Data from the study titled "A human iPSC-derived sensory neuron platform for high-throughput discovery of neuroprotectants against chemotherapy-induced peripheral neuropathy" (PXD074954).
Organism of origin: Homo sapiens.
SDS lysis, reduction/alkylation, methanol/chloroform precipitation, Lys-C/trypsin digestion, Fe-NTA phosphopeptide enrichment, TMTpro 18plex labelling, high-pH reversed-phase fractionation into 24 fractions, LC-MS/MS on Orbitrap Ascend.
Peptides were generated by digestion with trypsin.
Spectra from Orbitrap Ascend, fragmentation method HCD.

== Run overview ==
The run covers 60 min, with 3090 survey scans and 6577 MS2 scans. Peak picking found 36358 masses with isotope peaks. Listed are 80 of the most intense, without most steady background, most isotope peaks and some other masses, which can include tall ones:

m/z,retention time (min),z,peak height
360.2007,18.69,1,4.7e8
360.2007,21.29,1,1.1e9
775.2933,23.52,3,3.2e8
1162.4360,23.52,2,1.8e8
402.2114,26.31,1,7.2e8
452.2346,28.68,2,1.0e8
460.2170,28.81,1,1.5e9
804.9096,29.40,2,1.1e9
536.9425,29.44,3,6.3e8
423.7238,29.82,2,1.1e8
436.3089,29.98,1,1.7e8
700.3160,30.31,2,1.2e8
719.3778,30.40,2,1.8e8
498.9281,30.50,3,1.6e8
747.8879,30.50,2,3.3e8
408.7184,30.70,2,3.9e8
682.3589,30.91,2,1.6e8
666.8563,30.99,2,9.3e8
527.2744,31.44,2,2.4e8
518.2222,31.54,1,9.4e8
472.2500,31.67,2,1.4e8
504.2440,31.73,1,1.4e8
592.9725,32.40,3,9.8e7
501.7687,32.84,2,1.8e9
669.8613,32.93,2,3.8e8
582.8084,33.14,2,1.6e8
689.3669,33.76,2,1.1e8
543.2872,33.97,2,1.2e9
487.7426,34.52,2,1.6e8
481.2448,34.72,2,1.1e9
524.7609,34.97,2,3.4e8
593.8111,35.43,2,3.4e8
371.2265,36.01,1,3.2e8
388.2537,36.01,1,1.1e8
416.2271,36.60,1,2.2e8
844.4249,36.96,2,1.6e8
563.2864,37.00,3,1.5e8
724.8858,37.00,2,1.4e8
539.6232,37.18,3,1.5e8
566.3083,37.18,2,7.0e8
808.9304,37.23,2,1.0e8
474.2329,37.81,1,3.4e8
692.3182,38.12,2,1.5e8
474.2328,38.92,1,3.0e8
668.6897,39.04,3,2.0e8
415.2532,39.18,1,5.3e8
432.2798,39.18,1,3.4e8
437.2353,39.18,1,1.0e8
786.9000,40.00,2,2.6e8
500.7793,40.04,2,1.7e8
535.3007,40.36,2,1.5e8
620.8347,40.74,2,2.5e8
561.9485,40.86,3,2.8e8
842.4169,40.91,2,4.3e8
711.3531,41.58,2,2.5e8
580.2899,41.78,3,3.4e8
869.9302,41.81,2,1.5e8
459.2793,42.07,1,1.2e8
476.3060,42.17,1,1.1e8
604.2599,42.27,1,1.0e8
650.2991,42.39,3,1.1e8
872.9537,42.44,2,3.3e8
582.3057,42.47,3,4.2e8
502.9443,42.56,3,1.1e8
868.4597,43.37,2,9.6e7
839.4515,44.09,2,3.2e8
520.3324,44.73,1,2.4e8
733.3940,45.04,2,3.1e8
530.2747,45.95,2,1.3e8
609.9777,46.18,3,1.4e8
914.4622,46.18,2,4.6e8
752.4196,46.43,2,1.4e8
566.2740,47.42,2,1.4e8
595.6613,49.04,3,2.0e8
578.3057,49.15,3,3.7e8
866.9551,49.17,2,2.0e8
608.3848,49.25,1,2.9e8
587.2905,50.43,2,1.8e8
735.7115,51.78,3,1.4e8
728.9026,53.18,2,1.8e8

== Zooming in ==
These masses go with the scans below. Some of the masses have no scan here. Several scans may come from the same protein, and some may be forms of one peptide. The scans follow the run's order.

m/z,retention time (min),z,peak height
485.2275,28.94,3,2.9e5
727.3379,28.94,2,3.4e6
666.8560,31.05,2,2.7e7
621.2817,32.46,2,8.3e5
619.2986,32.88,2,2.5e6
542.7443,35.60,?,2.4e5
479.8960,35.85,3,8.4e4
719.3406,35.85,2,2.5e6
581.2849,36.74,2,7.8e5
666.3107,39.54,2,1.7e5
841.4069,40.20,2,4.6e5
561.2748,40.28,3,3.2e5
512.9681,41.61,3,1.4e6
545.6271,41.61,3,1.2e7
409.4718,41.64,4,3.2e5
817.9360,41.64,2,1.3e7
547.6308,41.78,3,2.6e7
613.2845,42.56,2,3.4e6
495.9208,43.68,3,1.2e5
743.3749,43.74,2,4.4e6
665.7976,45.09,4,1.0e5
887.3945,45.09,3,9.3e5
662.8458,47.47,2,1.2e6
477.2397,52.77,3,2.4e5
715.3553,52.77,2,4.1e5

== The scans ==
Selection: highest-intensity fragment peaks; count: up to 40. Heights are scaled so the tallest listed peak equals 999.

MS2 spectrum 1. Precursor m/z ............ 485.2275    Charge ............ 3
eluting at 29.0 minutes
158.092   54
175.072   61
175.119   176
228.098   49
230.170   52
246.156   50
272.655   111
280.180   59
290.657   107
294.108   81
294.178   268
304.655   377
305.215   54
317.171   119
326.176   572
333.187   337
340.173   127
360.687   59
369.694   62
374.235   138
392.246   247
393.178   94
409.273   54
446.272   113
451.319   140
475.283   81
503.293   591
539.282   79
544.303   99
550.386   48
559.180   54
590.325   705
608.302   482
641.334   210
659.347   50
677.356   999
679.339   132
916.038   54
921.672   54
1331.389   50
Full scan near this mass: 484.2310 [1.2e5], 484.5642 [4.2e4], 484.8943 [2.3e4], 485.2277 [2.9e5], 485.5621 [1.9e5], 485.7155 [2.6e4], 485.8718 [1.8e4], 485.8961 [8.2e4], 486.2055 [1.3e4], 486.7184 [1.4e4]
What each peak is: {"175.119": "y1", "246.156": "y2", "333.187": "y3", "446.272": "y4", "503.293": "y5", "590.325": "y6", "677.356": "y7", "392.246": "b1", "539.282": "b2", "158.092": "y1-NH3", "659.347": "y7-H2O", "475.283": "b2-CH4SO", "608.302": "b3-H3PO4", "679.339": "b4-H3PO4", "175.072": "int SS", "305.215": "intact tag"}
Best hit: (+304.21)-SM(+15.99)S(+79.97)ASSGLSAR - secure
From: Isoform 2 of Serine/threonine-protein kinase MRCK alpha (CDC42BPA, Q5VT25-2) (or a close relative)

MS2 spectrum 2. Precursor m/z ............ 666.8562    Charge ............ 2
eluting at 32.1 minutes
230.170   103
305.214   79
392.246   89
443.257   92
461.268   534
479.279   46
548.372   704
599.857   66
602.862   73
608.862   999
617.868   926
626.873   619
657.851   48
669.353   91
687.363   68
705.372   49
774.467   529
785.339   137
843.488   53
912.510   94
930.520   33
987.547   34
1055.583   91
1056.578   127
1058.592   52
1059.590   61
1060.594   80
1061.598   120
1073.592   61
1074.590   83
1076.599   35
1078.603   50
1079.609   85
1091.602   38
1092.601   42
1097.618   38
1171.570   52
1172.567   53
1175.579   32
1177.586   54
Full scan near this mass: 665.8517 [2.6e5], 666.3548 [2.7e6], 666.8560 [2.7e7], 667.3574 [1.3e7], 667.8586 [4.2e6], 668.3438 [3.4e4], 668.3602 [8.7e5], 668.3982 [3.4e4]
What each peak is: no assignments
Best hit: no reliable match

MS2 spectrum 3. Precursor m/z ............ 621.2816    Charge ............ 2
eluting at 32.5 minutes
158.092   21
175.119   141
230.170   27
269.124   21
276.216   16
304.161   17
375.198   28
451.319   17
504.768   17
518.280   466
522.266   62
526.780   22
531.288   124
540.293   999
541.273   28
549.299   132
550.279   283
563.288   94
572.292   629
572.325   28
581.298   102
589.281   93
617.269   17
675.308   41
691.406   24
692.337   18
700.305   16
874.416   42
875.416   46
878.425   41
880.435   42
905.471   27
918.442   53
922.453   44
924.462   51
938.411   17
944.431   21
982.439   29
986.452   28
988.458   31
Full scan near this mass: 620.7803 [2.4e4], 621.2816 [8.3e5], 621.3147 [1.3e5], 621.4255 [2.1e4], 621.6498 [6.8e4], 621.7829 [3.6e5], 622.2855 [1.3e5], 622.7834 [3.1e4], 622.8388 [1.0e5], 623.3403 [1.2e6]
What each peak is: {"175.119": "y1", "304.161": "y2", "375.198": "y3", "522.266": "y4", "158.092": "y1-NH3", "692.337": "y6-H3PO4", "572.292": "prec-H3PO4^2+", "589.281": "prec-CH4SO^2+"}
Best hit: (+304.21)-M(+15.99)TS(+79.97)FAER - uncertain or (+304.21)-M(+15.99)T(+79.97)SFAER - outside chance
The fragments leave the site open.
From: Calmodulin-regulated spectrin-associated protein 1 (CAMSAP1, Q5T5Y3) (or a close relative)

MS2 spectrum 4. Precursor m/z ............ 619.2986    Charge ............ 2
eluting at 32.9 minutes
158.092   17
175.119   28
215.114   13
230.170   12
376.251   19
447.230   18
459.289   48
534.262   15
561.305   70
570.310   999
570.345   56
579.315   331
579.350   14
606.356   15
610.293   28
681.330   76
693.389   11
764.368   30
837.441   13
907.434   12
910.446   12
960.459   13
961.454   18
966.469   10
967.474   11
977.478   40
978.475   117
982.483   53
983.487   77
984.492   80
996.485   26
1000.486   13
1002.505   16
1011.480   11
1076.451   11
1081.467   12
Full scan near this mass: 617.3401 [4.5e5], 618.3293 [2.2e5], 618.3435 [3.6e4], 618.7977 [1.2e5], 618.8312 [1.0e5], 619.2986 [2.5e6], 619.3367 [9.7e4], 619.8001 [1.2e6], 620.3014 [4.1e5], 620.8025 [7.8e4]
What each peak is: {"175.119": "y1", "447.230": "y5", "534.262": "y6", "681.330": "y7", "376.251": "b1", "158.092": "y1-NH3", "215.114": "y2-NH3", "764.368": "y8-H3PO4", "459.289": "b2-H3PO4", "606.356": "b3-H3PO4", "693.389": "b4-H3PO4", "837.441": "b6-H3PO4", "570.310": "prec-H3PO4^2+", "610.293": "prec-H2O^2+"}
Best hit: (+304.21)-AT(+79.97)FSGSAGR - secure
From: Insulin receptor substrate 2 (IRS2, Q9Y4H2)

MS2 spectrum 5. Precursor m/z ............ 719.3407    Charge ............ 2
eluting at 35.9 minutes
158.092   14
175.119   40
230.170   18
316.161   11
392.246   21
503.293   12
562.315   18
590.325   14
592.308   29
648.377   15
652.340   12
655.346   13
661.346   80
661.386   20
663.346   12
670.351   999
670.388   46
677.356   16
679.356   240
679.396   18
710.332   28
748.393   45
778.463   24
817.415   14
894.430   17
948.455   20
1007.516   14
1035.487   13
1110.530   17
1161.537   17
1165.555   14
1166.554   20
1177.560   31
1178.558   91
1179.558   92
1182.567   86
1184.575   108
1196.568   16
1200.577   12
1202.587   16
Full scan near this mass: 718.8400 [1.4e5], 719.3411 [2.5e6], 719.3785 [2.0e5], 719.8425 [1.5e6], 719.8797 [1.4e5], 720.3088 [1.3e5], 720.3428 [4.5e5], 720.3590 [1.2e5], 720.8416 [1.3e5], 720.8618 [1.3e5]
Compared with scan 1, this peptide measures about 15.99 Da lighter. Recurring here: scan 1's b1, y1, y5, y6 and y7.
What each peak is: {"175.119": "y1", "503.293": "y5", "590.325": "y6", "677.356": "y7", "748.393": "y8", "392.246": "b1", "158.092": "y1-NH3", "316.161": "y3-NH3", "817.415": "y9-H3PO4", "948.455": "y10-H3PO4", "592.308": "b3-H3PO4", "663.346": "b4-H3PO4", "894.430": "b7-H3PO4", "1007.516": "b8-H3PO4", "670.351": "prec-H3PO4^2+", "710.332": "prec-H2O^2+"}
Best hit: (+304.21)-SMS(+79.97)ASSGLSAR - secure
From: Isoform 2 of Serine/threonine-protein kinase MRCK alpha (CDC42BPA, Q5VT25-2) (or a close relative)

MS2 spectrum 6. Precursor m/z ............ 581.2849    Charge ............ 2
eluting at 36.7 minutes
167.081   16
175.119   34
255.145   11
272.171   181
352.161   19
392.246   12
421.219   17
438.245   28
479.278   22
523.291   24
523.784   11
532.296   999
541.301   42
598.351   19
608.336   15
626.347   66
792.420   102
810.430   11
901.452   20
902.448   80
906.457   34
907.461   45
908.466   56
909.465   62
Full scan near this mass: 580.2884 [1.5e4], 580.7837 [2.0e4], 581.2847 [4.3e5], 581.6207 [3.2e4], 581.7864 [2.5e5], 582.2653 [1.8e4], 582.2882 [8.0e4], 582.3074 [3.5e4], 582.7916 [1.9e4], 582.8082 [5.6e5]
What each peak is: {"175.119": "y1", "272.171": "y2", "392.246": "b1", "479.278": "b2", "626.347": "b3", "255.145": "y2-NH3", "438.245": "y4-H3PO4", "608.336": "b3-H2O", "792.420": "b5-H3PO4", "598.351": "a3", "532.296": "prec-H3PO4^2+"}
Best hit: (+304.21)-SSFPS(+79.97)PR - secure
From: E3 ubiquitin-protein ligase RNF217 (RNF217, Q8TC41)

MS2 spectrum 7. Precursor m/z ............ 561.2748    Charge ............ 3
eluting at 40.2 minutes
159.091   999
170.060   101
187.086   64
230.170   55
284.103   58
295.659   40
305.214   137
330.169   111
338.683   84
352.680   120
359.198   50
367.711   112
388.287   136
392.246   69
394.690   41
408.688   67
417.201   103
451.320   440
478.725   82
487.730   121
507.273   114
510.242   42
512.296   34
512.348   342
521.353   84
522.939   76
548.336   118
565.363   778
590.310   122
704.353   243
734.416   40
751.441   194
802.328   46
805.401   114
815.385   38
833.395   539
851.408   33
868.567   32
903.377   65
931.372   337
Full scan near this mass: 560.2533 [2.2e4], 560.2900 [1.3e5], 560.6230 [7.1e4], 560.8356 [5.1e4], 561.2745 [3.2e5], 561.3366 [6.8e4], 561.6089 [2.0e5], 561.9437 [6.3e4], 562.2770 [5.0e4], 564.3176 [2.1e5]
What each peak is: {"451.320": "y1", "565.363": "y2", "751.441": "y3", "392.246": "b1", "507.273": "b2", "802.328": "b4", "931.372": "b5", "548.336": "y2-NH3", "734.416": "y3-NH3", "367.711": "y3-NH3^2+", "590.310": "b3-H3PO4", "704.353": "b4-H3PO4", "833.395": "b5-H3PO4", "903.377": "a5", "159.091": "immonium W", "305.214": "intact tag"}
Best hit: (+304.21)-SDT(+79.97)NEWNK(+304.21) - secure
From: Ankycorbin (RAI14, Q9P0K7)

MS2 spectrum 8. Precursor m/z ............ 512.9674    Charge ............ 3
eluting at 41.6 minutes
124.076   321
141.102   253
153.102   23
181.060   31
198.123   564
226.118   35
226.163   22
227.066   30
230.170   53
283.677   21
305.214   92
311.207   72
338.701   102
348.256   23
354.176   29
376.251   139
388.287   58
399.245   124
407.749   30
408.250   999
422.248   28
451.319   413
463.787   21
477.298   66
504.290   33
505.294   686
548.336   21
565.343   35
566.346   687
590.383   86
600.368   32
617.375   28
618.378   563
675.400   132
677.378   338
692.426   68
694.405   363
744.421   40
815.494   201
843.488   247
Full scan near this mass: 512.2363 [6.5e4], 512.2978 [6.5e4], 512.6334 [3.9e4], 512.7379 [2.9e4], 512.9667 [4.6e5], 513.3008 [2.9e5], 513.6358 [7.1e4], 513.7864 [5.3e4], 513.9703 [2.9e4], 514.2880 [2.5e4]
What each peak is: {"451.319": "y1", "226.163": "y1^2+", "566.346": "y2", "283.677": "y2^2+", "694.405": "y3", "376.251": "b1", "505.294": "b2", "618.378": "b3", "675.400": "b4", "744.421": "b5", "843.488": "b6", "548.336": "y2-H2O", "677.378": "y3-NH3", "338.701": "y3-H2O^2+", "600.368": "b3-H2O", "348.256": "a1", "477.298": "a2", "590.383": "a3", "815.494": "a6", "226.118": "int GS(-18.01)V", "354.176": "int GS(-18.01)VQ", "305.214": "intact tag"}
Best hit: (+304.21)-AELGS(-18.01)VQDK(+304.21) - probable
From: Ankyrin repeat domain-containing protein 6 (ANKRD6, Q9Y2G4)

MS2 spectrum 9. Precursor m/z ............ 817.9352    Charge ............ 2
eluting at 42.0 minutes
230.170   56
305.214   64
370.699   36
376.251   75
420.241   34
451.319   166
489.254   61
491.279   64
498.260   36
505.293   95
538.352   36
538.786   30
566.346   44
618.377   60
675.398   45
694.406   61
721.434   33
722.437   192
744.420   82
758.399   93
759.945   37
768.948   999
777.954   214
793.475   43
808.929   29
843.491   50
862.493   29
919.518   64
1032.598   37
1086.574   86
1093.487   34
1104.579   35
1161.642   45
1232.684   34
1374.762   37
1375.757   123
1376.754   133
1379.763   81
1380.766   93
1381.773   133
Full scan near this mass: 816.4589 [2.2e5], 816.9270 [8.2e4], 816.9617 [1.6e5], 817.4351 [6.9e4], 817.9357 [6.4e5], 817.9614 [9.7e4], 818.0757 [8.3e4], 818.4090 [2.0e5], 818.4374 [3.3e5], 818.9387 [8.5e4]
Relative to scan 8, the neutral mass is about 97.98 Da heavier. Recurring here: that scan's b1, b2, b3, b4, y1, y2 and y3.
What each peak is: {"451.319": "y1", "566.346": "y2", "694.406": "y3", "793.475": "y4", "376.251": "b1", "505.293": "b2", "618.377": "b3", "675.398": "b4", "862.493": "y5-H3PO4", "919.518": "y6-H3PO4", "1032.598": "y7-H3PO4", "1161.642": "y8-H3PO4", "744.420": "b5-H3PO4", "843.491": "b6-H3PO4", "1086.574": "b8-H3PO4", "768.948": "prec-H3PO4^2+", "808.929": "prec-H2O^2+", "305.214": "intact tag"}
Best hit: (+304.21)-AELGS(+79.97)VQDK(+304.21) - secure
From: Ankyrin repeat domain-containing protein 6 (ANKRD6, Q9Y2G4)

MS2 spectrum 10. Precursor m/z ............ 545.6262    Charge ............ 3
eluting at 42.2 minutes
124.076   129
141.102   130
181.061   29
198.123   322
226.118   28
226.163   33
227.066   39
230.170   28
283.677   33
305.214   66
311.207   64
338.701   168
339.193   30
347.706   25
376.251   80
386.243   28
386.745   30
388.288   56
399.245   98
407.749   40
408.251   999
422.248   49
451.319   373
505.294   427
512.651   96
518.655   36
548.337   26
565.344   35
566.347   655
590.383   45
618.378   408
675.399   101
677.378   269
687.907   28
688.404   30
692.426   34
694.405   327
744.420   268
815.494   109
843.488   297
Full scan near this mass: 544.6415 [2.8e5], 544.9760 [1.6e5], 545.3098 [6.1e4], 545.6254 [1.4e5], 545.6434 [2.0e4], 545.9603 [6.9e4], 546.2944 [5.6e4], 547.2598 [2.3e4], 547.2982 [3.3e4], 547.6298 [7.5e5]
The same neutral mass as scan 9, in a different charge state and at about the same time. Shared peaks include scan 9's b1, b2, b3, b4, y1, y2 and y3.
What each peak is: {"451.319": "y1", "226.163": "y1^2+", "566.347": "y2", "283.677": "y2^2+", "694.405": "y3", "347.706": "y3^2+", "376.251": "b1", "505.294": "b2", "618.378": "b3", "675.399": "b4", "548.337": "y2-H2O", "677.378": "y3-NH3", "338.701": "y3-H2O^2+", "339.193": "y3-NH3^2+", "744.420": "b5-H3PO4", "843.488": "b6-H3PO4", "590.383": "a3", "305.214": "intact tag"}
Best hit: (+304.21)-AELGS(+79.97)VQDK(+304.21) - secure
From: Ankyrin repeat domain-containing protein 6 (ANKRD6, Q9Y2G4)

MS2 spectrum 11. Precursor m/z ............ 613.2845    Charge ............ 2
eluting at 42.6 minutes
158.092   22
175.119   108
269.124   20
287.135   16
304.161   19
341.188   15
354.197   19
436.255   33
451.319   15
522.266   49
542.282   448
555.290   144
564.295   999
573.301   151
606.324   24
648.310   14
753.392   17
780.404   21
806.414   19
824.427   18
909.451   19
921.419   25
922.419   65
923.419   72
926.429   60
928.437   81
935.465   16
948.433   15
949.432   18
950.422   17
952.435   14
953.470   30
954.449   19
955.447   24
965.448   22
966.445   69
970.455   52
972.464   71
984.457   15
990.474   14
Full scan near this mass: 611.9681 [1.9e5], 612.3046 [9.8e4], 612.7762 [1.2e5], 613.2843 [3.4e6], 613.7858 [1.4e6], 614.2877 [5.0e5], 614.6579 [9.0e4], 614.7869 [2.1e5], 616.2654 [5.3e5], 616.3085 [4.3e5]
What each peak is: {"175.119": "y1", "304.161": "y2", "522.266": "y4", "436.255": "b1", "158.092": "y1-NH3", "287.135": "y2-NH3", "606.324": "b3-H3PO4", "753.392": "b4-H3PO4", "824.427": "b5-H3PO4", "953.470": "b6-H3PO4", "564.295": "prec-H3PO4^2+"}
Best hit: (+304.21)-MTS(+79.97)FAER - favoured or (+304.21)-MT(+79.97)SFAER - outside chance
The fragments leave the site open.
From: Calmodulin-regulated spectrin-associated protein 1 (CAMSAP1, Q5T5Y3) (or a close relative)

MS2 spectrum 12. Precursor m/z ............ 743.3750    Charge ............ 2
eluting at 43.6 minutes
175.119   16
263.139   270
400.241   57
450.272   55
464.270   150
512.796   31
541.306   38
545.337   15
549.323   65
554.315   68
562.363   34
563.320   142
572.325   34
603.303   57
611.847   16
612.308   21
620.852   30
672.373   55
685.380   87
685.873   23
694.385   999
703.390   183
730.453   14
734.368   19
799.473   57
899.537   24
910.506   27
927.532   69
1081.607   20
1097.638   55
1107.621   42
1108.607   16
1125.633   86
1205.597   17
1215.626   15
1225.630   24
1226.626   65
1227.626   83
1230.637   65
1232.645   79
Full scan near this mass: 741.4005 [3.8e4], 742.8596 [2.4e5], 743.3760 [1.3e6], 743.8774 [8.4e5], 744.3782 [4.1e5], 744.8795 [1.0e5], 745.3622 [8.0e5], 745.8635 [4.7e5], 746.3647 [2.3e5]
What each peak is: {"263.139": "y2", "562.363": "b2", "730.453": "b4", "612.308": "b8^2+", "545.337": "b2-NH3", "799.473": "b5-H3PO4", "400.241": "b5-H3PO4^2+", "927.532": "b6-H3PO4", "464.270": "b6-H3PO4^2+", "512.796": "b7-H3PO4^2+", "1125.633": "b8-H3PO4", "1205.597": "b8-H2O", "563.320": "b8-H3PO4^2+", "603.303": "b8-H2O^2+", "611.847": "b9-H3PO4^2+", "694.385": "prec-H3PO4^2+", "734.368": "prec-H2O^2+"}
Best hit: (+304.21)-TRPAS(+79.97)QPTPF - secure
From: Calmodulin-regulated spectrin-associated protein 1 (CAMSAP1, Q5T5Y3)

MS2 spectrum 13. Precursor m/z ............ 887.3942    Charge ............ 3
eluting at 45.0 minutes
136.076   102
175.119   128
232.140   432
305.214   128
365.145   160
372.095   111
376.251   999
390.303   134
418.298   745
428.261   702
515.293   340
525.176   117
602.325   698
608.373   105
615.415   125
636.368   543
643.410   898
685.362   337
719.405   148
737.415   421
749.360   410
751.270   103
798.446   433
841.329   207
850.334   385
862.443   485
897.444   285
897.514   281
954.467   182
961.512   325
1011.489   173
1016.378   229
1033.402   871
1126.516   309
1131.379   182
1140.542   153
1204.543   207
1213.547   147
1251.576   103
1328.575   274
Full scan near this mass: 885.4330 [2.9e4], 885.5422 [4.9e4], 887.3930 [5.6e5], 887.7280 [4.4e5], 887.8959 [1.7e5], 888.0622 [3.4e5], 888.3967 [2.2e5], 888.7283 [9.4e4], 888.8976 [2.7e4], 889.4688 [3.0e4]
What each peak is: {"175.119": "y1", "232.140": "y2", "428.261": "y4", "515.293": "y5", "602.325": "y6", "749.360": "y7", "862.443": "y8", "961.512": "y9", "1204.543": "y10", "376.251": "b1", "636.368": "b3", "737.415": "b4", "897.444": "b5", "954.467": "b6", "1011.489": "b7", "1126.516": "b8", "1213.547": "b9", "1328.575": "b10", "685.362": "y7-CH4SO", "798.446": "y8-CH4SO", "897.514": "y9-CH4SO", "1140.542": "y10-CH4SO", "719.405": "b4-H2O", "608.373": "a3", "372.095": "int QY(+79.97)", "136.076": "immonium Y", "305.214": "intact tag"}
Best hit: (+304.21)-APYTC(+57.02)GGDSDQY(+79.97)VLM(+15.99)SSPVGR - secure
From: Insulin receptor substrate 2 (IRS2, Q9Y4H2)

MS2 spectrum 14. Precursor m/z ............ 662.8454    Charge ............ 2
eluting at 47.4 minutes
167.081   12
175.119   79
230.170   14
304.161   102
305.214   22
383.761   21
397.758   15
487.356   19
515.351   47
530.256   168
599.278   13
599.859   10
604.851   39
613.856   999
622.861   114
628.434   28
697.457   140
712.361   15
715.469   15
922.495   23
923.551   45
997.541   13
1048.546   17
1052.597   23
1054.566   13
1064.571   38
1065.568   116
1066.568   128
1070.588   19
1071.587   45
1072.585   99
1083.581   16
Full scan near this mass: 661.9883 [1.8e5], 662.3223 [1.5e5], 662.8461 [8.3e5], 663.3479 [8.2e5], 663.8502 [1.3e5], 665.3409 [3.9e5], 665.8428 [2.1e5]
What each peak is: {"175.119": "y1", "304.161": "y2", "530.256": "y4", "515.351": "b2", "628.434": "b3", "599.278": "y5-H3PO4", "712.361": "y6-H3PO4", "697.457": "b4-H3PO4", "923.551": "b6-H3PO4", "1052.597": "b7-H3PO4", "487.356": "a2", "613.856": "prec-H3PO4^2+", "305.214": "intact tag"}
Best hit: (+304.21)-PLLS(+79.97)PEER - secure
From: Rho GTPase-activating protein 29 (ARHGAP29, Q52LW3)

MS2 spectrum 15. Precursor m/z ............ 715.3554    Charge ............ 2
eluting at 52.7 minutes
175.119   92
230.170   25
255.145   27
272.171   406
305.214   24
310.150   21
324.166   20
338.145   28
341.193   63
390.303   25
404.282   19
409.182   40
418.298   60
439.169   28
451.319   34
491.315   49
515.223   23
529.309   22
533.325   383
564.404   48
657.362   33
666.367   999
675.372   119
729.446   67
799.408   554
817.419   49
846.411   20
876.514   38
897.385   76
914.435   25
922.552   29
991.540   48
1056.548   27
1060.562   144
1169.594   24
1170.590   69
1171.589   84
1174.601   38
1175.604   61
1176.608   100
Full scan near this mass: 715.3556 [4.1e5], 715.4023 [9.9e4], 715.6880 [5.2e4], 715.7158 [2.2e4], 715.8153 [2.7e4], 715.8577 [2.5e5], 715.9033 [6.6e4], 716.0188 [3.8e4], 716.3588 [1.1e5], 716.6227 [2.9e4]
What each peak is: {"175.119": "y1", "272.171": "y2", "439.169": "y3", "897.385": "y7", "418.298": "b1", "533.325": "b2", "729.446": "b4", "876.514": "b5", "991.540": "b6", "255.145": "y2-NH3", "341.193": "y3-H3PO4", "799.408": "y7-H3PO4", "914.435": "y8-H3PO4", "1060.562": "b7-H3PO4", "390.303": "a1", "666.367": "prec-H3PO4^2+", "305.214": "intact tag"}
Best hit: (+304.21)-LDPVFDS(+79.97)PR - secure
From: SUN domain-containing protein 1 (SUN1, O94901)

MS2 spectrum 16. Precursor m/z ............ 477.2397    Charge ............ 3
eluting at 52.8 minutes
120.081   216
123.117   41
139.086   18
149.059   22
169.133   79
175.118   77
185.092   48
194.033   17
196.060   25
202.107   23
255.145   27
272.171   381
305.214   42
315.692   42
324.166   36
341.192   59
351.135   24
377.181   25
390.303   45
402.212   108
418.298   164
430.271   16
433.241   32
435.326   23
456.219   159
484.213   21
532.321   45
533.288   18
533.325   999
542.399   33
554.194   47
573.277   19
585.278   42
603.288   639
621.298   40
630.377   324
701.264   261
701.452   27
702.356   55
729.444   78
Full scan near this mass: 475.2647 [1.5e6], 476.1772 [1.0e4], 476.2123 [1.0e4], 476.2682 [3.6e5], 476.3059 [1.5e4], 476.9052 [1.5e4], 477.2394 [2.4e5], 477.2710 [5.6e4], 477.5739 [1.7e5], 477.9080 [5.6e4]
The same neutral mass as scan 15, at another charge and at about the same time. Recurring here: that scan's b1, b2, b4, y1 and y2.
What each peak is: {"175.118": "y1", "272.171": "y2", "554.194": "y4", "701.264": "y5", "351.135": "y5^2+", "418.298": "b1", "533.325": "b2", "630.377": "b3", "729.444": "b4", "255.145": "y2-NH3", "341.192": "y3-H3PO4", "456.219": "y4-H3PO4", "603.288": "y5-H3PO4", "702.356": "y6-H3PO4", "390.303": "a1", "701.452": "a4", "120.081": "immonium F", "305.214": "intact tag"}
Best hit: (+304.21)-LDPVFDS(+79.97)PR - secure
From: SUN domain-containing protein 1 (SUN1, O94901)

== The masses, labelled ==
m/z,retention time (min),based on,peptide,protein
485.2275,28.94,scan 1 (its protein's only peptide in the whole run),(+304.21)-SM(+15.99)S(+79.97)ASSGLSAR,CDC42BPA (or a close relative) (rests on one peptide)
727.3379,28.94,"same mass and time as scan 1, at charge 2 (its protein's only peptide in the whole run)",(+304.21)-SM(+15.99)S(+79.97)ASSGLSAR,CDC42BPA (or a close relative) (rests on one peptide)
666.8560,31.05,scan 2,unknown,-
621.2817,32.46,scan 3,(+304.21)-M(+15.99)TS(+79.97)FAER (site uncertain),CAMSAP1 (or a close relative)
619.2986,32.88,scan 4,(+304.21)-AT(+79.97)FSGSAGR,IRS2
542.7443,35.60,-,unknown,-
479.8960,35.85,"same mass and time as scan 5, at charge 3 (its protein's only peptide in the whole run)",(+304.21)-SMS(+79.97)ASSGLSAR,CDC42BPA (or a close relative) (rests on one peptide)
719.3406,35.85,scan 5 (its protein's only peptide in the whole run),(+304.21)-SMS(+79.97)ASSGLSAR,CDC42BPA (or a close relative) (rests on one peptide)
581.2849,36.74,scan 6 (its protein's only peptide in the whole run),(+304.21)-SSFPS(+79.97)PR,RNF217 (rests on one peptide)
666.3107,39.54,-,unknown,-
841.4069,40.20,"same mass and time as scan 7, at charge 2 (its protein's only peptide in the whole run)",(+304.21)-SDT(+79.97)NEWNK(+304.21),RAI14 (rests on one peptide)
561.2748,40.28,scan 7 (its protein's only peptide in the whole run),(+304.21)-SDT(+79.97)NEWNK(+304.21),RAI14 (rests on one peptide)
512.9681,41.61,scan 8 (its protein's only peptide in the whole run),(+304.21)-AELGS(-18.01)VQDK(+304.21),ANKRD6 (rests on one peptide)
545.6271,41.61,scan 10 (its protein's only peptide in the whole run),(+304.21)-AELGS(+79.97)VQDK(+304.21),ANKRD6 (rests on one peptide)
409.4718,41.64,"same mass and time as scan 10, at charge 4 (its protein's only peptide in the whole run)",(+304.21)-AELGS(+79.97)VQDK(+304.21),ANKRD6 (rests on one peptide)
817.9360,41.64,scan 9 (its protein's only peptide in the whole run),(+304.21)-AELGS(+79.97)VQDK(+304.21),ANKRD6 (rests on one peptide)
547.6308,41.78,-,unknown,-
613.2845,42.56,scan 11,(+304.21)-MTS(+79.97)FAER (site uncertain),CAMSAP1 (or a close relative)
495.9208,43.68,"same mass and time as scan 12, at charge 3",(+304.21)-TRPAS(+79.97)QPTPF,CAMSAP1
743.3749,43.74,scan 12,(+304.21)-TRPAS(+79.97)QPTPF,CAMSAP1
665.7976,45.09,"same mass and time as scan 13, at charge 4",(+304.21)-APYTC(+57.02)GGDSDQY(+79.97)VLM(+15.99)SSPVGR,IRS2
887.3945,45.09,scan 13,(+304.21)-APYTC(+57.02)GGDSDQY(+79.97)VLM(+15.99)SSPVGR,IRS2
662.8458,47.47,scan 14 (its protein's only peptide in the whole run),(+304.21)-PLLS(+79.97)PEER,ARHGAP29 (rests on one peptide)
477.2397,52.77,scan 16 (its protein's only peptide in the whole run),(+304.21)-LDPVFDS(+79.97)PR,SUN1 (rests on one peptide)
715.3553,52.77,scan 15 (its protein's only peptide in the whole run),(+304.21)-LDPVFDS(+79.97)PR,SUN1 (rests on one peptide)

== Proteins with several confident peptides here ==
- Scans 3, 11 and 12: 2 peptides of Calmodulin-regulated spectrin-associated protein 1 (CAMSAP1, Q5T5Y3). These scans cover residues 466-475 and 814-820 of its 1602 residues. 1 of the peptides could also come from a close relative.
- Scans 4 and 13: 2 peptides of Insulin receptor substrate 2 (IRS2, Q9Y4H2). These scans cover residues 603-611 and 812-832 of its 1338 residues.